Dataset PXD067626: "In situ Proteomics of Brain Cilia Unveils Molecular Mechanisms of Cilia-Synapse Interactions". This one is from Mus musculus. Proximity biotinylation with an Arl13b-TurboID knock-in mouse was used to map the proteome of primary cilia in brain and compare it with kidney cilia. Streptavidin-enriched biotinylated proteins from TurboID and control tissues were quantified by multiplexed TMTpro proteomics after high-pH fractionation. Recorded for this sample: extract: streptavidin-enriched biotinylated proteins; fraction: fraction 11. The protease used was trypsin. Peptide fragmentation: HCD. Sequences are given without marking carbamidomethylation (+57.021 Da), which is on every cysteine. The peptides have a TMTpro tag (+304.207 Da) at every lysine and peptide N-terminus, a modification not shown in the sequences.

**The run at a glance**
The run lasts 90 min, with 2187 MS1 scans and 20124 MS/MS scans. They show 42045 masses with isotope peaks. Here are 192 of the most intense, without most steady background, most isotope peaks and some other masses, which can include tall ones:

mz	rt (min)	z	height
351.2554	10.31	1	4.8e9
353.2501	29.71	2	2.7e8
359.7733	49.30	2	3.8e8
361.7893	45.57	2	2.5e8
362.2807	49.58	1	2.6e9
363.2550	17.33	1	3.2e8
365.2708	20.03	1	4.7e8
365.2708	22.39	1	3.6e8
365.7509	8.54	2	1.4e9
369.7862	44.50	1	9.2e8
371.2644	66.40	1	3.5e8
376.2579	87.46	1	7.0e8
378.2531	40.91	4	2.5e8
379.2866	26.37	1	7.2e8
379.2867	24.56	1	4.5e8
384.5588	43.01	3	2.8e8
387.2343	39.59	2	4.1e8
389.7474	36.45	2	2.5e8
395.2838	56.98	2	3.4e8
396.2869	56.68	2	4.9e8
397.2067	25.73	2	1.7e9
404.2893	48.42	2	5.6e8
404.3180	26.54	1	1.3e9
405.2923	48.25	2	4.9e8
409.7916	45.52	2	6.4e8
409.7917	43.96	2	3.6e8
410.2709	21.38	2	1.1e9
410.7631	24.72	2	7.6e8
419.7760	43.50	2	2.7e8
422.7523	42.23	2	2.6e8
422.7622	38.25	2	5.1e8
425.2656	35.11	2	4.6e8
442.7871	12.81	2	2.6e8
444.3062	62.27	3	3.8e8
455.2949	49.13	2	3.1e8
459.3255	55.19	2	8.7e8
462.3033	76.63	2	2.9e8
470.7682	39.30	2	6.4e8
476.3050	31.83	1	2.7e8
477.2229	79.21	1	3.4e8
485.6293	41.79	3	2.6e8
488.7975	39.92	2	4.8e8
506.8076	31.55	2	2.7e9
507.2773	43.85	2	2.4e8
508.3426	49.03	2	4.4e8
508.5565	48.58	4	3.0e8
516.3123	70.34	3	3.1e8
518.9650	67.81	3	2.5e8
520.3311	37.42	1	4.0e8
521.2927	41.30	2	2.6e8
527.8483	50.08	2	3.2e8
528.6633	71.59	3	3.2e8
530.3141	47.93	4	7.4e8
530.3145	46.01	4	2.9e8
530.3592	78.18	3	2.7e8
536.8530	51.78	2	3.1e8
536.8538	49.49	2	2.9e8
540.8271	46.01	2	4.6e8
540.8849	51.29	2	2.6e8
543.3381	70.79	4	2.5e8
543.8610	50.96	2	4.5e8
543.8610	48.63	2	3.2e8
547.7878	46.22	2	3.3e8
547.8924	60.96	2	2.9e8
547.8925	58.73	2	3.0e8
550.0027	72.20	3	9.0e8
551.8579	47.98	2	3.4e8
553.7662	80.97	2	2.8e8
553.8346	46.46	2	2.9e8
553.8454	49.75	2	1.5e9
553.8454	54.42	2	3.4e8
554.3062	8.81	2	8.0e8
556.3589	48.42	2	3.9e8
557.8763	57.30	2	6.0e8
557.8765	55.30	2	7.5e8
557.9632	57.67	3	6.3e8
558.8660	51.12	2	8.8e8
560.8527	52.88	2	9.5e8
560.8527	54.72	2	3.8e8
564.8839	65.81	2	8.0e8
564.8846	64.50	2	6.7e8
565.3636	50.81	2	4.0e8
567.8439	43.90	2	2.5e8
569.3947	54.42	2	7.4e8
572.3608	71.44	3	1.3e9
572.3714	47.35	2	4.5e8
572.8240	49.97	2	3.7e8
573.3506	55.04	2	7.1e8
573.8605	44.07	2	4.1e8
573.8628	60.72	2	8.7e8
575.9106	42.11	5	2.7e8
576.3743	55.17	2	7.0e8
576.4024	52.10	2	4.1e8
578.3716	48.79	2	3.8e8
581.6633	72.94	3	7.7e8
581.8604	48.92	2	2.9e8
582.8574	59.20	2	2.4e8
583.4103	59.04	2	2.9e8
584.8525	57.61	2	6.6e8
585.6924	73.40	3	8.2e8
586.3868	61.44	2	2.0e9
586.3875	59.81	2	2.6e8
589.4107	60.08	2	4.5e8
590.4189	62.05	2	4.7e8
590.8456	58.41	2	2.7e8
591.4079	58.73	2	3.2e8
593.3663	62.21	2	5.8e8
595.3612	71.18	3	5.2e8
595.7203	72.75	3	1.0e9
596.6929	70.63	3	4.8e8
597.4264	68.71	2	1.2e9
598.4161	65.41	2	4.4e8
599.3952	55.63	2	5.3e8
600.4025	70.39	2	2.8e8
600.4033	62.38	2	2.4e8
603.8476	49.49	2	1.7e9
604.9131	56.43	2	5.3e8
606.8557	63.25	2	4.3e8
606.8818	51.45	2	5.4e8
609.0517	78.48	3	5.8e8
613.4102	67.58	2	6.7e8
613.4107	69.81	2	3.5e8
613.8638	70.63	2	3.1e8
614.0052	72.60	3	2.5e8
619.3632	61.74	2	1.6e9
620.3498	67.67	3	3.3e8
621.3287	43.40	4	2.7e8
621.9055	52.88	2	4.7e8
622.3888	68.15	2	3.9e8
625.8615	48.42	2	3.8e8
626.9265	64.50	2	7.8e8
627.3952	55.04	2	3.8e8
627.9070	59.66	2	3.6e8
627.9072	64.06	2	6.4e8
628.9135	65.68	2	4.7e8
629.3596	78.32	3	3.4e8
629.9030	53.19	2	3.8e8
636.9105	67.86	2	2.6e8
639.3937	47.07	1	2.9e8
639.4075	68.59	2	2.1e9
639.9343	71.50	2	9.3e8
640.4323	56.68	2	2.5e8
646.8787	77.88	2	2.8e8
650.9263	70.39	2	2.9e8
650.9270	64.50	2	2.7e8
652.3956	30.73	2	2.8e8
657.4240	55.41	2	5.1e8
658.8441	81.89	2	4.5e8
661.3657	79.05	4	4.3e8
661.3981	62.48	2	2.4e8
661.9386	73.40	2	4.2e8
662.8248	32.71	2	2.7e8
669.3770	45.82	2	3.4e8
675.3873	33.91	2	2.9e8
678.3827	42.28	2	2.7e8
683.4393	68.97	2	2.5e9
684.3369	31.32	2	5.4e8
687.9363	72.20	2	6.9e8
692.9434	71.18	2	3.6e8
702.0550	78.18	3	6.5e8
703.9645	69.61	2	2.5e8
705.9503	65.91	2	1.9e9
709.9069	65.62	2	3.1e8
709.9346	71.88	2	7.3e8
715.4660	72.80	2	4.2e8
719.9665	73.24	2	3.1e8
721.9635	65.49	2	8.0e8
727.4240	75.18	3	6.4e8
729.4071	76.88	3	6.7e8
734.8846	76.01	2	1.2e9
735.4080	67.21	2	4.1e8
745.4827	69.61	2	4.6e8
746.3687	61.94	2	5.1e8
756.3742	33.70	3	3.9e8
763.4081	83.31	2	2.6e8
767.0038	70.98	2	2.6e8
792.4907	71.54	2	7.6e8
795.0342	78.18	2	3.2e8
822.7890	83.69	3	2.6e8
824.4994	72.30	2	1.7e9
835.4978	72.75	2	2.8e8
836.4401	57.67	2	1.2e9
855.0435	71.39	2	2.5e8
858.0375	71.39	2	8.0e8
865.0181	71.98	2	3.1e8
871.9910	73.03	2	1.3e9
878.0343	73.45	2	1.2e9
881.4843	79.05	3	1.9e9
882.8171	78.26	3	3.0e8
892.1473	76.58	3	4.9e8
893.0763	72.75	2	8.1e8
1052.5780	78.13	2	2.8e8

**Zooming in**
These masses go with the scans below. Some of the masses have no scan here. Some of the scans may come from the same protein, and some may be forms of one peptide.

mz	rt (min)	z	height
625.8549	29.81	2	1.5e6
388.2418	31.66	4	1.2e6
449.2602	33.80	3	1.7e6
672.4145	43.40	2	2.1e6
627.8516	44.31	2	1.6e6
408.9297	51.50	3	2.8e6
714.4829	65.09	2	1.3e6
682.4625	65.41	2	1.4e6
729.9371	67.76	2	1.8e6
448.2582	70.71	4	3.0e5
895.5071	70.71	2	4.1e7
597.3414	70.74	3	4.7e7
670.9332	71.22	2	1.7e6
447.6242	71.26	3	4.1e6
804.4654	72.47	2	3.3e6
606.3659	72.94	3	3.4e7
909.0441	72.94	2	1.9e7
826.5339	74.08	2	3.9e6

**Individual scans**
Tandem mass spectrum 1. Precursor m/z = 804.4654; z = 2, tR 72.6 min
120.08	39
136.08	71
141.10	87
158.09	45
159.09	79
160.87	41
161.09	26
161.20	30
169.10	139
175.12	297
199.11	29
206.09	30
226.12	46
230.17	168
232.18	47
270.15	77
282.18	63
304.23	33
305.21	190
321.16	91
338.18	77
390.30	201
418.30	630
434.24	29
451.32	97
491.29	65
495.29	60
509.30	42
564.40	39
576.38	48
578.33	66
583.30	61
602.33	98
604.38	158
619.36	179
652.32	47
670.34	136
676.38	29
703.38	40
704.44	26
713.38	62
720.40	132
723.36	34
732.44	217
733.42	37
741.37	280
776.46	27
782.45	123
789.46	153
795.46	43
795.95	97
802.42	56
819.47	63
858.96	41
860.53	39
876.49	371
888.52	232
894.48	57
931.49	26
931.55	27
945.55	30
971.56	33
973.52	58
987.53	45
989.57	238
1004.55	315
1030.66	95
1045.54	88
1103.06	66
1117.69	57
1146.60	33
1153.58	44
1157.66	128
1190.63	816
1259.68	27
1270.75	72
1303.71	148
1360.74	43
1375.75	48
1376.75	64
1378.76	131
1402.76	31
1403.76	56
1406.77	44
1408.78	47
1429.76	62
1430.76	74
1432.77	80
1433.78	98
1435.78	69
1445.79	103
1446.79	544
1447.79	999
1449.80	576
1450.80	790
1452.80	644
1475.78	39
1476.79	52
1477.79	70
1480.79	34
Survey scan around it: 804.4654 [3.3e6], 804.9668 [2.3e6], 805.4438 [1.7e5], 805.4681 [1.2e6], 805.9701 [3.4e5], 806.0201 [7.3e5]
Ions assigned: 175.12 [y1+ +R], 338.18 [y2+ +Y], 619.36 [y5+ +PAI], 720.40 [y6+ +T], 819.47 [y7+ +V], 876.49 [y8+ +G], 1004.55 [y9+ +Q], 1190.63 [y10+ +W], 418.30 [b1+ +L], 604.38 [b2+ +W], 732.44 [b3+ +Q], 789.46 [b4+ +G], 888.52 [b5+ +V], 989.57 [b6+ +T], 1157.66 [b8+ +PA], 1270.75 [b9+ +I], 158.09 [y1-NH3+], 321.16 [y2-NH3+], 434.24 [y3-NH3+], 602.33 [y5-NH3+], 703.38 [y6-NH3+], 987.53 [y9-NH3+], 971.56 [b6-H2O+], 390.30 [a1+], 576.38 [a2+], 704.44 [a3+], 860.53 [a5+], 795.46 [prec-H2O++], 795.95 [prec-NH3++], 270.15 [int TPA], 282.18 [int PAI], 136.08 [Imm-Y], 159.09 [Imm-W], 305.21 [whole tag]
Ranked matches:
  LWQGVTPAIYR: confident
Source protein: Mitochondrial uncoupling protein 4 (Slc25a27, Q9D6D0)

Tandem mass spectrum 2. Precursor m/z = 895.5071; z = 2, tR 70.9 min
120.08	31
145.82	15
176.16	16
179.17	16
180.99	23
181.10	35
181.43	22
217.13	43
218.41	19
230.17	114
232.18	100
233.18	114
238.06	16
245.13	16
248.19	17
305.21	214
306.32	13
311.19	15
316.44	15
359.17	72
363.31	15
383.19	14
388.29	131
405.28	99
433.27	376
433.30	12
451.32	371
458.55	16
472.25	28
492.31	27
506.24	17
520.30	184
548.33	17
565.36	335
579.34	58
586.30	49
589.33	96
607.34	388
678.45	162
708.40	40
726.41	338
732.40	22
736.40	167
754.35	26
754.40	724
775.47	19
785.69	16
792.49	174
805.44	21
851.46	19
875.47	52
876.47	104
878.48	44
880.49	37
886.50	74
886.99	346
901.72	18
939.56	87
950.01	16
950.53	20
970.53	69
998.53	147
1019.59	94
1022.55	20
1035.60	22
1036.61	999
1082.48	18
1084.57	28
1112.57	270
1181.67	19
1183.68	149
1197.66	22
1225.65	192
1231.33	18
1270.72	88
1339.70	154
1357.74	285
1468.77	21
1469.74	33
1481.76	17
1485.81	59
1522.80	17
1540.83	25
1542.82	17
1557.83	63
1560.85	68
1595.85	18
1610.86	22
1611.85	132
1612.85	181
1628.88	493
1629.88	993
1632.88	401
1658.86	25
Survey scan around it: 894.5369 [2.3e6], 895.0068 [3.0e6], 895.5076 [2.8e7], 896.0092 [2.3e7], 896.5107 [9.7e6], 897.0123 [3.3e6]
Ions assigned: 451.32 [y1+ +K], 565.36 [y2+ +N], 678.45 [y3+ +L], 792.49 [y4+ +N], 939.56 [y5+ +F], 1036.61 [y6+ +P], 1183.68 [y7+ +F], 1270.72 [y8+ +S], 1357.74 [y9+ +S], 433.27 [b1+ +Q], 520.30 [b2+ +S], 607.34 [b3+ +S], 754.40 [b4+ +F], 851.46 [b5+ +P], 998.53 [b6+ +F], 1112.57 [b7+ +N], 1225.65 [b8+ +L], 1339.70 [b9+ +N], 548.33 [y2-NH3+], 775.47 [y4-NH3+], 1019.59 [y6-NH3+], 589.33 [b3-H2O+], 736.40 [b4-H2O+], 405.28 [a1+], 492.31 [a2+], 579.34 [a3+], 726.41 [a4+], 970.53 [a6+], 1084.57 [a7+], 1197.66 [a8+], 886.50 [prec-H2O++], 886.99 [prec-NH3++], 217.13 [int FP-CO], 245.13 [int FP], 359.17 [int PFN], 472.25 [int PFNL], 586.30 [int PFNLN], 120.08 [Imm-F], 305.21 [whole tag]
Ranked matches:
  QSSFPFNLNK: confident
Source protein: Serine/threonine-protein phosphatase 2A 56 kDa regulatory subunit (Ppp2r5d, Q7TNL5)

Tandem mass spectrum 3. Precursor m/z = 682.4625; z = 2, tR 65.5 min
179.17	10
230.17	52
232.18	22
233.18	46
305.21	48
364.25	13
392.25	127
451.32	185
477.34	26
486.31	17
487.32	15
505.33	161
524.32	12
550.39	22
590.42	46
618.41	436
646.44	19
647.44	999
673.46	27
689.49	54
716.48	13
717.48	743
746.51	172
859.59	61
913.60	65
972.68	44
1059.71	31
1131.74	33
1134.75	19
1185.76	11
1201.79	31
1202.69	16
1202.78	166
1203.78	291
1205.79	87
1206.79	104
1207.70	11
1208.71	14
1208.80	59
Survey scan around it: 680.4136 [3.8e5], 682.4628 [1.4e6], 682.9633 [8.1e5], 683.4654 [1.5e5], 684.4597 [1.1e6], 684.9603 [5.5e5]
Ions assigned: 451.32 [y1+ +K], 550.39 [y2+ +V], 647.44 [y3+ +P], 746.51 [y4+ +V], 859.59 [y5+ +L], 972.68 [y6+ +L], 392.25 [b1+ +S], 505.33 [b2+ +L], 618.41 [b3+ +L], 717.48 [b4+ +V], 913.60 [b6+ +PV], 487.32 [b2-H2O+], 364.25 [a1+], 477.34 [a2+], 590.42 [a3+], 689.49 [a4+], 673.46 [prec-H2O++], 305.21 [whole tag]
Ranked matches:
  SLLVPVK: confident
Source protein: Alpha-aminoadipic semialdehyde synthase, mitochondrial (Aass, Q99K67)

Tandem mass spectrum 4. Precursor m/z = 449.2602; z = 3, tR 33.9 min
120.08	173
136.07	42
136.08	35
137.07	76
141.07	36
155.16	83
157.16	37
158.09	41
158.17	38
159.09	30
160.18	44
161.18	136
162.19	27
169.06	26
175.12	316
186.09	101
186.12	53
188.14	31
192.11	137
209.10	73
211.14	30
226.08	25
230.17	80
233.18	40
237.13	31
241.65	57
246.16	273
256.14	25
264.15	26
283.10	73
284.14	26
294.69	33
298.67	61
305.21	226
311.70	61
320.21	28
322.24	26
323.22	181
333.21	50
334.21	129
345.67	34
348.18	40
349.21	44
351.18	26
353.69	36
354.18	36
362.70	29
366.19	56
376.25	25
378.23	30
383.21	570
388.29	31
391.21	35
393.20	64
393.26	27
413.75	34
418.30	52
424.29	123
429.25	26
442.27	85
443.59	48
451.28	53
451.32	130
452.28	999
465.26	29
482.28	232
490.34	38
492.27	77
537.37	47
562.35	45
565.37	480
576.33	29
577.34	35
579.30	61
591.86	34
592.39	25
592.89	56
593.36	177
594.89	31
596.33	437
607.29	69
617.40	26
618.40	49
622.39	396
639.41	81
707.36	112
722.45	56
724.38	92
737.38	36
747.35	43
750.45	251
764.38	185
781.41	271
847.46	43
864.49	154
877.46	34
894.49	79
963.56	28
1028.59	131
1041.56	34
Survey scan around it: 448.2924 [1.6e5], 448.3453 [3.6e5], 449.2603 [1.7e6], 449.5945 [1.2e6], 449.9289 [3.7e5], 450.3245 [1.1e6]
Ions assigned: 175.12 [y1+ +R], 246.16 [y2+ +A], 383.21 [y3+ +H], 192.11 [y3++], 482.28 [y4+ +V], 241.65 [y4++], 596.33 [y5+ +N], 298.67 [y5++], 724.38 [y6+ +Q], 362.70 [y6++], 781.41 [y7+ +G], 391.21 [y7++], 894.49 [y8+ +L], 452.28 [b1+ +F], 565.37 [b2+ +L], 622.39 [b3+ +G], 750.45 [b4+ +Q], 864.49 [b5+ +N], 963.56 [b6+ +V], 158.09 [y1-NH3+], 366.19 [y3-NH3+], 465.26 [y4-NH3+], 579.30 [y5-NH3+], 707.36 [y6-NH3+], 354.18 [y6-NH3++], 764.38 [y7-NH3+], 877.46 [y8-NH3+], 847.46 [b5-NH3+], 424.29 [a1+], 537.37 [a2+], 722.45 [a4+], 443.59 [prec-NH3+++], 186.09 [int GQ], 209.10 [int HA], 237.13 [int VH], 351.18 [int NVH], 120.08 [Imm-F], 305.21 [whole tag]
Ranked matches:
  FLGQNVHAR: confident
Source protein: Inositol polyphosphate-4-phosphatase type I A (Inpp4a, Q9EPW0)

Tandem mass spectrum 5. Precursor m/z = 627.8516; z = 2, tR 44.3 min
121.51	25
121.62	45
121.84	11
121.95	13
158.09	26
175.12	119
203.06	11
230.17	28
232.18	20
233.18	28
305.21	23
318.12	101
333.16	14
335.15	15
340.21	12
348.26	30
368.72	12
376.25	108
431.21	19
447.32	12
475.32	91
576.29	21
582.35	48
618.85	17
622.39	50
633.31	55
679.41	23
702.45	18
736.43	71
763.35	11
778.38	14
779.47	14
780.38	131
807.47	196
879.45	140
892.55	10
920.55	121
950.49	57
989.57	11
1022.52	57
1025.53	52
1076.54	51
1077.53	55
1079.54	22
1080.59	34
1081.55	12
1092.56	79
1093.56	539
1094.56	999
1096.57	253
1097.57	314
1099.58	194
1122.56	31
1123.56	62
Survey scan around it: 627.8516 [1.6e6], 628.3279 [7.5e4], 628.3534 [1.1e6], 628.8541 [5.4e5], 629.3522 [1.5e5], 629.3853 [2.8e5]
Ions assigned: 175.12 [y1+ +R], 335.15 [y2+ +C], 576.29 [y5+ +GAI], 633.31 [y6+ +G], 780.38 [y7+ +F], 879.45 [y8+ +V], 376.25 [b1+ +A], 475.32 [b2+ +V], 622.39 [b3+ +F], 679.41 [b4+ +G], 736.43 [b5+ +G], 807.47 [b6+ +A], 920.55 [b7+ +I], 1080.59 [b8+ +C], 158.09 [y1-NH3+], 318.12 [y2-NH3+], 431.21 [y3-NH3+], 763.35 [y7-NH3+], 348.26 [a1+], 447.32 [a2+], 779.47 [a6+], 892.55 [a7+], 618.85 [prec-H2O++], 333.16 [int FGGA], 305.21 [whole tag]
Ranked matches:
  AVFGGAICR: confident
Source protein: Inositol polyphosphate-4-phosphatase type I A (Inpp4a, Q9EPW0)

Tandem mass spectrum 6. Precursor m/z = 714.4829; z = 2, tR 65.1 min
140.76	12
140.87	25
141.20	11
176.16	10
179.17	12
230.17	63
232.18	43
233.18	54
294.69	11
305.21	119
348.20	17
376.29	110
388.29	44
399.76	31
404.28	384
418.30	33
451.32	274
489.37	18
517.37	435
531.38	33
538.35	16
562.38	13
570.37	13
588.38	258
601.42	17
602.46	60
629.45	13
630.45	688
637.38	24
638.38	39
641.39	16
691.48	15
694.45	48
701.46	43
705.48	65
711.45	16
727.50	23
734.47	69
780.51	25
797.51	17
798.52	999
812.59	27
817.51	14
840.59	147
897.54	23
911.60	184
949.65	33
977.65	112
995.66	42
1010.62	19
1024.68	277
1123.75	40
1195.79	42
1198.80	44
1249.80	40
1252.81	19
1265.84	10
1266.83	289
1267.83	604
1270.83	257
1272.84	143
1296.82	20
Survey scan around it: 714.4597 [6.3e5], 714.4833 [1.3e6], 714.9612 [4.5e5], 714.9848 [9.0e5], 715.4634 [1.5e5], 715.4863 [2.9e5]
Ions assigned: 451.32 [y1+ +K], 588.38 [y2+ +H], 701.46 [y3+ +L], 798.52 [y4+ +P], 399.76 [y4++], 911.60 [y5+ +L], 1024.68 [y6+ +L], 404.28 [b1+ +V], 517.37 [b2+ +L], 630.45 [b3+ +L], 727.50 [b4+ +P], 840.59 [b5+ +L], 977.65 [b6+ +H], 570.37 [y2-H2O+], 780.51 [y4-H2O+], 376.29 [a1+], 489.37 [a2+], 602.46 [a3+], 812.59 [a5+], 949.65 [a6+], 705.48 [prec-H2O++], 348.20 [int PLH], 305.21 [whole tag]
Ranked matches:
  VLLPLHK: confident
Source protein: Serine/threonine-protein phosphatase 2A 56 kDa regulatory subunit (Ppp2r5d, Q7TNL5)

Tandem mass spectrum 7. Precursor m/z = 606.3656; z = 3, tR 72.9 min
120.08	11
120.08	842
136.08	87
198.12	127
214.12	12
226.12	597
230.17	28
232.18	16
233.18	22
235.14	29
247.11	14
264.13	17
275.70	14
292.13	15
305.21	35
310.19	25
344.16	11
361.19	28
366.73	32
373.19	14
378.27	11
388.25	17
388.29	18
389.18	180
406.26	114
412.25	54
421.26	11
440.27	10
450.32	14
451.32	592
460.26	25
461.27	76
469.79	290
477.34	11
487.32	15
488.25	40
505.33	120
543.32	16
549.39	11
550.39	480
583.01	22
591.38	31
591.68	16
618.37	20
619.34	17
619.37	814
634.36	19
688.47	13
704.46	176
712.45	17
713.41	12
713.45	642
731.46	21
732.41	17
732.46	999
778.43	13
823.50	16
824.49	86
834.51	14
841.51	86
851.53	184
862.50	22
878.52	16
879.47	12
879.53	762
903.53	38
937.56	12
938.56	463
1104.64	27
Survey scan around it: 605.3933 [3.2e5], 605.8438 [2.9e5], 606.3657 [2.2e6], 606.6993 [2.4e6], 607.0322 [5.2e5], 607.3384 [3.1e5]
Ions assigned: 451.32 [y1+ +K], 550.39 [y2+ +V], 275.70 [y2++], 713.45 [y3+ +Y], 841.51 [y4+ +Q], 421.26 [y4++], 938.56 [y5+ +P], 469.79 [y5++], 543.32 [y6++ +F], 406.26 [b1+ +T], 505.33 [b2+ +V], 619.37 [b3+ +N], 732.46 [b4+ +L], 879.53 [b5+ +F], 1104.64 [b7+ +PQ], 823.50 [y4-H2O+], 824.49 [y4-NH3+], 461.27 [y5-NH3++], 487.32 [b2-H2O+], 862.50 [b5-NH3+], 378.27 [a1+], 477.34 [a2+], 591.38 [a3+], 704.46 [a4+], 851.53 [a5+], 198.12 [int PQ-CO], 214.12 [int VN], 226.12 [int PQ], 264.13 [int QY-CO], 292.13 [int QY], 373.19 [int FPQ], 389.18 [int PQY], 488.25 [int PQYV], 120.08 [Imm-F], 136.08 [Imm-Y], 305.21 [whole tag]
Ranked matches:
  TVNLFPQYVK: confident
Source protein: Secernin-3 (Scrn3, Q3TMH2)

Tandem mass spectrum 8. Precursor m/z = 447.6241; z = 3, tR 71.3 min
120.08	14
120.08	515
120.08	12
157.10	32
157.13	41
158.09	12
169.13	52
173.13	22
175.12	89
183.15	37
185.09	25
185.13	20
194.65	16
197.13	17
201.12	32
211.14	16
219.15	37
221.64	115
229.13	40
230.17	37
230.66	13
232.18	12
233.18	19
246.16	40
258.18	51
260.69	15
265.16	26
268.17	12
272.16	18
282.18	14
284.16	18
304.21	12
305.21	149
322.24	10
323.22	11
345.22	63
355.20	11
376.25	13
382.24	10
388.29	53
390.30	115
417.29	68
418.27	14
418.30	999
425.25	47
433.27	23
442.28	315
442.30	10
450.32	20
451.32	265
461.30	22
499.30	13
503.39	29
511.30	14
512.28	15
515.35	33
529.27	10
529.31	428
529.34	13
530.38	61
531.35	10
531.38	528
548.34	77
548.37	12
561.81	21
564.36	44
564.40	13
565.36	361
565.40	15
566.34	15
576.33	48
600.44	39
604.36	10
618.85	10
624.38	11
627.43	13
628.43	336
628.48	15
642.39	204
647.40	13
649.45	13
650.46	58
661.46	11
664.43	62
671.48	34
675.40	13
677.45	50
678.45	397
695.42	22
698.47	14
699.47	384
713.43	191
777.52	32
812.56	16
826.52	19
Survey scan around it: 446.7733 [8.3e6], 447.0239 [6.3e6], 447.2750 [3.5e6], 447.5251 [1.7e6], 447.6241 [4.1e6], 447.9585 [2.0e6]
Ions assigned: 175.12 [y1+ +R], 246.16 [y2+ +A], 345.22 [y3+ +V], 442.28 [y4+ +P], 221.64 [y4++], 529.31 [y5+ +S], 265.16 [y5++], 642.39 [y6+ +I], 713.43 [y7+ +A], 826.52 [y8+ +L], 418.30 [b1+ +L], 515.35 [b2+ +P], 628.43 [b3+ +L], 699.47 [b4+ +A], 812.56 [b5+ +I], 158.09 [y1-NH3+], 229.13 [y2-NH3+], 425.25 [y4-NH3+], 511.30 [y5-H2O+], 512.28 [y5-NH3+], 624.38 [y6-H2O+], 695.42 [y7-H2O+], 390.30 [a1+], 600.44 [a3+], 671.48 [a4+], 157.10 [int SP-CO], 157.13 [int LA-CO], 169.13 [int PV-CO], 173.13 [int IS-CO], 183.15 [int PL-CO], 185.09 [int SP], 185.13 [int LA], 197.13 [int PV], 201.12 [int IS], 211.14 [int PL], 268.17 [int PVA], 272.16 [int AIS], 282.18 [int PLA], 284.16 [int SPV], 355.20 [int SPVA], 305.21 [whole tag]
Ranked matches:
  LPLAISPVAR: confident
Source protein: Tubulin--tyrosine ligase-like protein 12 (Ttll12, Q3UDE2)

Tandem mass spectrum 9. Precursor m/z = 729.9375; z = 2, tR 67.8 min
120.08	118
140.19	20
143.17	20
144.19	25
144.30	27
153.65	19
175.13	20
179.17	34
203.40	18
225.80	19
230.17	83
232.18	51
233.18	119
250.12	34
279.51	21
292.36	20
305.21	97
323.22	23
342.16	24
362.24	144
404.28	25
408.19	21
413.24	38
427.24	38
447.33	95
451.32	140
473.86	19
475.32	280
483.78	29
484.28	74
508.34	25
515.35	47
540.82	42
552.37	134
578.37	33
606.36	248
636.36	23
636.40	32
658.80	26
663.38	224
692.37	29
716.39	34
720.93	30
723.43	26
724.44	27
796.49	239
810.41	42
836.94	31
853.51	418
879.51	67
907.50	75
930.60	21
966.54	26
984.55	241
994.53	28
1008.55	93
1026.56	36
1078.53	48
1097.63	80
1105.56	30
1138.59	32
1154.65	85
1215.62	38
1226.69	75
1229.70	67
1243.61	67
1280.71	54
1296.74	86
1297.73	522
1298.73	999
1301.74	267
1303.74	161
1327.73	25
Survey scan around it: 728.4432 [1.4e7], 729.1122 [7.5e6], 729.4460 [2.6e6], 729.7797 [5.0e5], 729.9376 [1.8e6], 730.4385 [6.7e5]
Ions assigned: 451.32 [y1+ +K], 552.37 [y2+ +T], 796.49 [y4+ +PF], 853.51 [y5+ +G], 984.55 [y6+ +M], 1097.63 [y7+ +L], 362.24 [b1+ +G], 475.32 [b2+ +L], 606.36 [b3+ +M], 663.38 [b4+ +G], 907.50 [b6+ +PF], 1008.55 [b7+ +T], 966.54 [y6-H2O+], 447.33 [a2+], 578.37 [a3+], 879.51 [a6+], 720.93 [prec-H2O++], 120.08 [Imm-F], 305.21 [whole tag]
Ranked matches:
  GLMGPFTK: confident
Source protein: Alpha-aminoadipic semialdehyde synthase, mitochondrial (Aass, Q99K67)

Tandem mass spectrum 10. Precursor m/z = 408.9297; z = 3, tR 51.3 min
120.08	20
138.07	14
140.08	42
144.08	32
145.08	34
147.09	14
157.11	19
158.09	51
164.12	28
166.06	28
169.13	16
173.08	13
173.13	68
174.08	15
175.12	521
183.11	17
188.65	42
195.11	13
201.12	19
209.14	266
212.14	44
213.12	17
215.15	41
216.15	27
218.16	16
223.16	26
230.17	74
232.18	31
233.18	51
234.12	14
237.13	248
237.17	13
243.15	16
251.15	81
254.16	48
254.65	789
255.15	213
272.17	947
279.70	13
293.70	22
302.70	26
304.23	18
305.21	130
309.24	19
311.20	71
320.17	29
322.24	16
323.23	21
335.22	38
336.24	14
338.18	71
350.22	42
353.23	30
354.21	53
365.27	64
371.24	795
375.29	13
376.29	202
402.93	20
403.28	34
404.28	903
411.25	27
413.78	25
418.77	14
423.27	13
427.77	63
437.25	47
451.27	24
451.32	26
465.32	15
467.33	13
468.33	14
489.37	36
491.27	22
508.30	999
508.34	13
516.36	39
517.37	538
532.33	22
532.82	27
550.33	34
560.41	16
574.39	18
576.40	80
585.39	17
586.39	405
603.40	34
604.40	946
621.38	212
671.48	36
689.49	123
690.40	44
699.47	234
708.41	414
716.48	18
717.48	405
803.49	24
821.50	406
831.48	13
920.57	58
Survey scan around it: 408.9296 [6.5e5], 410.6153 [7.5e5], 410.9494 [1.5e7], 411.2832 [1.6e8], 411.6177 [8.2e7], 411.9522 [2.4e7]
Ions assigned: 175.12 [y1+ +R], 272.17 [y2+ +P], 371.24 [y3+ +V], 508.30 [y4+ +H], 254.65 [y4++], 621.38 [y5+ +L], 311.20 [y5++], 708.41 [y6+ +S], 821.50 [y7+ +L], 411.25 [y7++], 404.28 [b1+ +V], 517.37 [b2+ +L], 604.40 [b3+ +S], 717.48 [b4+ +L], 427.77 [b5++ +H], 157.11 [y1-H2O+], 158.09 [y1-NH3+], 254.16 [y2-H2O+], 255.15 [y2-NH3+], 353.23 [y3-H2O+], 354.21 [y3-NH3+], 491.27 [y4-NH3+], 690.40 [y6-H2O+], 803.49 [y7-H2O+], 586.39 [b3-H2O+], 699.47 [b4-H2O+], 418.77 [b5-H2O++], 376.29 [a1+], 489.37 [a2+], 576.40 [a3+], 689.49 [a4+], 402.93 [prec-H2O+++], 173.13 [int LS-CO], 183.11 [int LS-H2O], 201.12 [int LS], 209.14 [int HV-CO], 223.16 [int LH-CO], 237.13 [int HV], 251.15 [int LH], 320.17 [int SLH-H2O], 338.18 [int SLH], 350.22 [int LHV], 437.25 [int SLHV], 451.27 [int LSLH], 305.21 [whole tag]
Ranked matches:
  VLSLHVPR: confident
Source protein: Inositol polyphosphate-4-phosphatase type I A (Inpp4a, Q9EPW0)

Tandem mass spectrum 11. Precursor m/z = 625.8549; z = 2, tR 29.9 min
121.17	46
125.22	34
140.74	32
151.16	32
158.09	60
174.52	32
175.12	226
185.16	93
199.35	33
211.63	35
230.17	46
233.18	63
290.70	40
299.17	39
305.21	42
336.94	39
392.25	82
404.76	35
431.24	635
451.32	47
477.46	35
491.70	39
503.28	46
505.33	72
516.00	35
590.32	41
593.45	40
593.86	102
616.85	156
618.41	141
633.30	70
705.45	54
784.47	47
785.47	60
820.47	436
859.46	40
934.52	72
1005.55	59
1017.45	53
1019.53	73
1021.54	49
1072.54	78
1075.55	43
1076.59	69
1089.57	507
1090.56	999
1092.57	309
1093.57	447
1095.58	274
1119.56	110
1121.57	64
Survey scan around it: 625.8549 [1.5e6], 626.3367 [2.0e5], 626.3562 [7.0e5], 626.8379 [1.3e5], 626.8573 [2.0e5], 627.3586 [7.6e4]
Ions assigned: 175.12 [y1+ +R], 431.24 [y4+ +NAA], 633.30 [y6+ +SD], 859.46 [y8+ +LI], 392.25 [b1+ +S], 505.33 [b2+ +L], 618.41 [b3+ +I], 705.45 [b4+ +S], 820.47 [b5+ +D], 934.52 [b6+ +N], 1005.55 [b7+ +A], 1076.59 [b8+ +A], 158.09 [y1-NH3+], 616.85 [prec-H2O++], 305.21 [whole tag]
Ranked matches:
  SLISDNAAR: confident
Source protein: Serine/threonine-protein phosphatase 2A 56 kDa regulatory subunit (Ppp2r5d, Q7TNL5)

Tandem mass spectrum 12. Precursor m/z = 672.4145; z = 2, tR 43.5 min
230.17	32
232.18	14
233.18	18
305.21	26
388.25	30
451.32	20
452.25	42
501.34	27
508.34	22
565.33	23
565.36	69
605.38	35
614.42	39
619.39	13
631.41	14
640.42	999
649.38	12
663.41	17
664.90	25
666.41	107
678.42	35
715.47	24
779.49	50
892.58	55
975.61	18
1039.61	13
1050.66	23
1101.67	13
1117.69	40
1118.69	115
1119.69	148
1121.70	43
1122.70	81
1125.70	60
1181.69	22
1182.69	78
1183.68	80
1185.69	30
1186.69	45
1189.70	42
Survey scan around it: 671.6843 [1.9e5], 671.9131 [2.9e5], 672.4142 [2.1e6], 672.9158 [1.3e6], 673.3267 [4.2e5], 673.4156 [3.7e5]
Ions assigned: 451.32 [y1+ +K], 508.34 [y2+ +G], 565.36 [y3+ +G], 666.41 [y4+ +T], 779.49 [y5+ +L], 892.58 [y6+ +L], 452.25 [b1+ +M[Oxidation]], 565.33 [b2+ +L], 678.42 [b3+ +L], 649.38 [y4-NH3+], 501.34 [b2-CH4SO+], 614.42 [b3-CH4SO+], 715.47 [b4-CH4SO+], 640.42 [prec-CH4SO++], 663.41 [prec-H2O++], 305.21 [whole tag]
Ranked matches:
  M[Oxidation]LLTGGK: confident
Source protein: Protein TANC2 (Tanc2, A2A690)

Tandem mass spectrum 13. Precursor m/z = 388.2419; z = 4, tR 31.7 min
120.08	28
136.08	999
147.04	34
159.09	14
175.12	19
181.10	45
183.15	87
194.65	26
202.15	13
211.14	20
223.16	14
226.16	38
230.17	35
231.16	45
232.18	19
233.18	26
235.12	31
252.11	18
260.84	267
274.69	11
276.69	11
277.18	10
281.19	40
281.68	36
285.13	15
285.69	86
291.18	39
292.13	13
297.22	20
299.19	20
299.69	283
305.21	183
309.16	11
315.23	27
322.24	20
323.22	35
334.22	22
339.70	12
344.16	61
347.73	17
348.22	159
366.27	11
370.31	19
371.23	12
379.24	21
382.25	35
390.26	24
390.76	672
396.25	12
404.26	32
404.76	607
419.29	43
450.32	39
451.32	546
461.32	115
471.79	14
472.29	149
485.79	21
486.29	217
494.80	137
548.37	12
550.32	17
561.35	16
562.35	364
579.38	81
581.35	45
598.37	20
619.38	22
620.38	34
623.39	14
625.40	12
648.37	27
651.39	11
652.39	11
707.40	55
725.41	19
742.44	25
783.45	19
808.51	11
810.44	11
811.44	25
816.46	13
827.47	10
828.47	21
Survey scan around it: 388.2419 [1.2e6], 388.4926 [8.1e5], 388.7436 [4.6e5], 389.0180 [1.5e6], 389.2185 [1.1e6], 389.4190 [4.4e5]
Ions assigned: 451.32 [y1+ +K], 226.16 [y1++], 579.38 [y2+ +Q], 742.44 [y3+ +Y], 461.32 [b1+ +R], 231.16 [b1++], 598.37 [b2+ +H], 299.69 [b2++], 348.22 [b3++ +P], 808.51 [b4+ +L], 404.76 [b4++], 486.29 [b5++ +Y], 550.32 [b6++ +Q], 562.35 [y2-NH3+], 281.68 [y2-NH3++], 725.41 [y3-NH3+], 581.35 [b2-NH3+], 291.18 [b2-NH3++], 339.70 [b3-NH3++], 396.25 [b4-NH3++], 183.15 [int PL-CO], 211.14 [int PL], 235.12 [int HP], 292.13 [int YQ], 136.08 [Imm-Y], 305.21 [whole tag]
Ranked matches:
  RHPLYQK: confident
Source protein: Secernin-3 (Scrn3, Q3TMH2)

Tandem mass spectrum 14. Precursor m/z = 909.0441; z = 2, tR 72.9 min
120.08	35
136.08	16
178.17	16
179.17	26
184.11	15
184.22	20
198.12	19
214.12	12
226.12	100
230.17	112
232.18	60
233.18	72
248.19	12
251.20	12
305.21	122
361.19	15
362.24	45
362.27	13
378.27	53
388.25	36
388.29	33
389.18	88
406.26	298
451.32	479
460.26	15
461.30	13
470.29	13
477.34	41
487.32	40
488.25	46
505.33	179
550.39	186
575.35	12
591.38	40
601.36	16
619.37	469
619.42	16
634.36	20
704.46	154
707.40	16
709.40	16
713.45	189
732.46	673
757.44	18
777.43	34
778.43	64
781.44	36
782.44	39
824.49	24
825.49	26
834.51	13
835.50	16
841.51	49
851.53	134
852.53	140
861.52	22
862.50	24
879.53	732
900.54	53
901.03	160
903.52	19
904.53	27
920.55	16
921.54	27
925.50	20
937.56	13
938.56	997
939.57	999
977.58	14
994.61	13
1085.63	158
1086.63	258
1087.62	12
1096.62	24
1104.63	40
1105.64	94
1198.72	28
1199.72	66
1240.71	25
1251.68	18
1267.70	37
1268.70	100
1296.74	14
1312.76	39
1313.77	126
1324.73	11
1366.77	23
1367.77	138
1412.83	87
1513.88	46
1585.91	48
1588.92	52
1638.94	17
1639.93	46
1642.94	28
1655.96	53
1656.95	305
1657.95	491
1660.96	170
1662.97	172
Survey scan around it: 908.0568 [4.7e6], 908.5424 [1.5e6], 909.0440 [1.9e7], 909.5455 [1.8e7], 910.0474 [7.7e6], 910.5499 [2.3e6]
The same neutral mass as scan 7, in a different charge state and at about the same time. The peaks in common include that scan's b4+, b5+, b7+, y1+, y2+, y3+, y4+ and y5+.
Ions assigned: 451.32 [y1+ +K], 550.39 [y2+ +V], 713.45 [y3+ +Y], 841.51 [y4+ +Q], 938.56 [y5+ +P], 1085.63 [y6+ +F], 1198.72 [y7+ +L], 1312.76 [y8+ +N], 406.26 [b1+ +T], 505.33 [b2+ +V], 619.37 [b3+ +N], 732.46 [b4+ +L], 879.53 [b5+ +F], 1104.63 [b7+ +PQ], 1267.70 [b8+ +Y], 1366.77 [b9+ +V], 824.49 [y4-NH3+], 921.54 [y5-NH3+], 487.32 [b2-H2O+], 601.36 [b3-H2O+], 861.52 [b5-H2O+], 862.50 [b5-NH3+], 1086.63 [b7-H2O+], 1087.62 [b7-NH3+], 378.27 [a1+], 477.34 [a2+], 591.38 [a3+], 704.46 [a4+], 851.53 [a5+], 900.54 [prec-NH3++], 198.12 [int PQ-CO], 214.12 [int VN], 226.12 [int PQ], 389.18 [int PQY], 488.25 [int PQYV], 120.08 [Imm-F], 136.08 [Imm-Y], 305.21 [whole tag], 852.53 [a5+ isotope], 939.57 [y5+ isotope]
Ranked matches:
  TVNLFPQYVK: confident
Source protein: Secernin-3 (Scrn3, Q3TMH2)

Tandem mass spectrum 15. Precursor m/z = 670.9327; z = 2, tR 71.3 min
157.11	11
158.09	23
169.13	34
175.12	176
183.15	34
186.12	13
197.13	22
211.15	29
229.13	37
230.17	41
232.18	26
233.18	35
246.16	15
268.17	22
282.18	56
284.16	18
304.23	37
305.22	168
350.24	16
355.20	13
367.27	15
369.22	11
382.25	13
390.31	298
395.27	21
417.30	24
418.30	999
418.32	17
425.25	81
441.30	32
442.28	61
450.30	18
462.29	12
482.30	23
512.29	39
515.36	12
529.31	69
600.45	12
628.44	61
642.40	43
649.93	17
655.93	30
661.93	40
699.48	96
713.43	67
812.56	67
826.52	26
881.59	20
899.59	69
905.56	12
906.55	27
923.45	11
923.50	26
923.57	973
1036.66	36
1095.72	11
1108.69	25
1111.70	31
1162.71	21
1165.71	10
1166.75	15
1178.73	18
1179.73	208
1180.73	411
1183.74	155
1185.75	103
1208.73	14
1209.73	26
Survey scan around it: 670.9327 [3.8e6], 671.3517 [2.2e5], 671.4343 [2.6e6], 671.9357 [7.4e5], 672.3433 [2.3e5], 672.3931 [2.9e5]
The same neutral mass as scan 8, at another charge and at about the same time. Shared peaks include that scan's b5+, y1+, y2+, y4+, y5+, y6+, y7+ and y8+.
Ions assigned: 175.12 [y1+ +R], 246.16 [y2+ +A], 442.28 [y4+ +PV], 529.31 [y5+ +S], 642.40 [y6+ +I], 713.43 [y7+ +A], 826.52 [y8+ +L], 923.57 [y9+ +P], 462.29 [y9++], 418.30 [b1+ +L], 515.36 [b2+ +P], 628.44 [b3+ +L], 699.48 [b4+ +A], 812.56 [b5+ +I], 899.59 [b6+ +S], 1095.72 [b8+ +PV], 1166.75 [b9+ +A], 157.11 [y1-H2O+], 158.09 [y1-NH3+], 229.13 [y2-NH3+], 425.25 [y4-NH3+], 512.29 [y5-NH3+], 905.56 [y9-H2O+], 906.55 [y9-NH3+], 881.59 [b6-H2O+], 390.31 [a1+], 600.45 [a3+], 661.93 [prec-H2O++], 169.13 [int PV-CO], 183.15 [int PL-CO], 197.13 [int PV], 211.15 [int PL], 268.17 [int PVA], 282.18 [int PLA], 284.16 [int SPV], 355.20 [int SPVA], 369.22 [int AISP], 395.27 [int PLAI], 482.30 [int PLAIS], 305.22 [whole tag]
Ranked matches:
  LPLAISPVAR: confident
Source protein: Tubulin--tyrosine ligase-like protein 12 (Ttll12, Q3UDE2)

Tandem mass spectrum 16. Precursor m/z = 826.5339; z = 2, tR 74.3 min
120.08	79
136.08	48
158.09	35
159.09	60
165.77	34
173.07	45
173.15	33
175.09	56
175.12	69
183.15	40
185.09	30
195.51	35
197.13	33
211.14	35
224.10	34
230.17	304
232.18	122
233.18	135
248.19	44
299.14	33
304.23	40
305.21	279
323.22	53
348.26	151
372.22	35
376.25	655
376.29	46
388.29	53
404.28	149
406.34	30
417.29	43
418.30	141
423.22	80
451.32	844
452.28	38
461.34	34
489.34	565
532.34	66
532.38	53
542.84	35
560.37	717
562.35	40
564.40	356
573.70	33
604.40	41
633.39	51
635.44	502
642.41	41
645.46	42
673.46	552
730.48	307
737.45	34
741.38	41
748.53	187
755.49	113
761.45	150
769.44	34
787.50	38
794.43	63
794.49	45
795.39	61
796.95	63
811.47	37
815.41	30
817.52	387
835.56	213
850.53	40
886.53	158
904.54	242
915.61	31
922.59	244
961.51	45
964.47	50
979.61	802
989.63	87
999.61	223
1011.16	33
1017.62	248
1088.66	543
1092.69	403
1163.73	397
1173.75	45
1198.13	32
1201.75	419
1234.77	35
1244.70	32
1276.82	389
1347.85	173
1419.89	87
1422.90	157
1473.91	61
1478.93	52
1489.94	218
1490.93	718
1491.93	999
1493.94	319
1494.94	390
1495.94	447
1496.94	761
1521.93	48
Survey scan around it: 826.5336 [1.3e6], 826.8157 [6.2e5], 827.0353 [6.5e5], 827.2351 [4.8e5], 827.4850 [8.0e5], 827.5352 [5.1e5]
Ions assigned: 451.32 [y1+ +K], 564.40 [y2+ +L], 635.44 [y3+ +A], 748.53 [y4+ +L], 835.56 [y5+ +S], 922.59 [y6+ +S], 979.61 [y7+ +G], 1092.69 [y8+ +L], 1163.73 [y9+ +A], 1276.82 [y10+ +L], 376.25 [b1+ +A], 489.34 [b2+ +L], 560.37 [b3+ +A], 673.46 [b4+ +L], 730.48 [b5+ +G], 817.52 [b6+ +S], 904.54 [b7+ +S], 1017.62 [b8+ +L], 1088.66 [b9+ +A], 1201.75 [b10+ +L], 886.53 [b7-H2O+], 999.61 [b8-H2O+], 348.26 [a1+], 461.34 [a2+], 532.38 [a3+], 645.46 [a4+], 989.63 [a8+], 1173.75 [a10+], 305.21 [whole tag]
Ranked matches:
  ALALGSSLALK: confident
Source protein: Synaptic vesicle glycoprotein 2A (Sv2a, Q9JIS5)

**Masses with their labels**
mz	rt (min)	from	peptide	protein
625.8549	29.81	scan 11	SLISDNAAR	Ppp2r5d
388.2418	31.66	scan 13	RHPLYQK	Scrn3
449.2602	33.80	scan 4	FLGQNVHAR	Inpp4a
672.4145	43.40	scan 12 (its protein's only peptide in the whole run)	M[Oxidation]LLTGGK	Tanc2 (rests on one peptide)
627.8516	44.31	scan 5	AVFGGAICR	Inpp4a
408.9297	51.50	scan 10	VLSLHVPR	Inpp4a
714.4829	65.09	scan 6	VLLPLHK	Ppp2r5d
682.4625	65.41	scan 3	SLLVPVK	Aass
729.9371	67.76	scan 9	GLMGPFTK	Aass
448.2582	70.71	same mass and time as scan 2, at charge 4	QSSFPFNLNK	Ppp2r5d
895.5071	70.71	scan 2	QSSFPFNLNK	Ppp2r5d
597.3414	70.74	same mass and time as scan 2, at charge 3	QSSFPFNLNK	Ppp2r5d
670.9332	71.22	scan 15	LPLAISPVAR	Ttll12
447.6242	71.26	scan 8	LPLAISPVAR	Ttll12
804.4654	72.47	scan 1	LWQGVTPAIYR	Slc25a27
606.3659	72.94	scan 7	TVNLFPQYVK	Scrn3
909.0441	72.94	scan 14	TVNLFPQYVK	Scrn3
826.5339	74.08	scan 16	ALALGSSLALK	Sv2a

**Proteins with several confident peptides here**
- Scans 2, 6 and 11: 3 peptides of Serine/threonine-protein phosphatase 2A 56 kDa regulatory subunit (Ppp2r5d, Q7TNL5). These scans cover residues 80-89, 319-325 and 426-434 of its 595 residues.
- Scans 3 and 9: 2 peptides of Alpha-aminoadipic semialdehyde synthase, mitochondrial (Aass, Q99K67). These scans cover residues 327-333 and 894-901 of its 926 residues.
- Scans 4, 5 and 10: 3 peptides of Inositol polyphosphate-4-phosphatase type I A (Inpp4a, Q9EPW0). These scans cover residues 223-231, 253-260 and 823-831 of its 939 residues.
- Scans 7, 13 and 14: 2 peptides of Secernin-3 (Scrn3, Q3TMH2). These scans cover residues 344-350 and 397-406 of its 418 residues.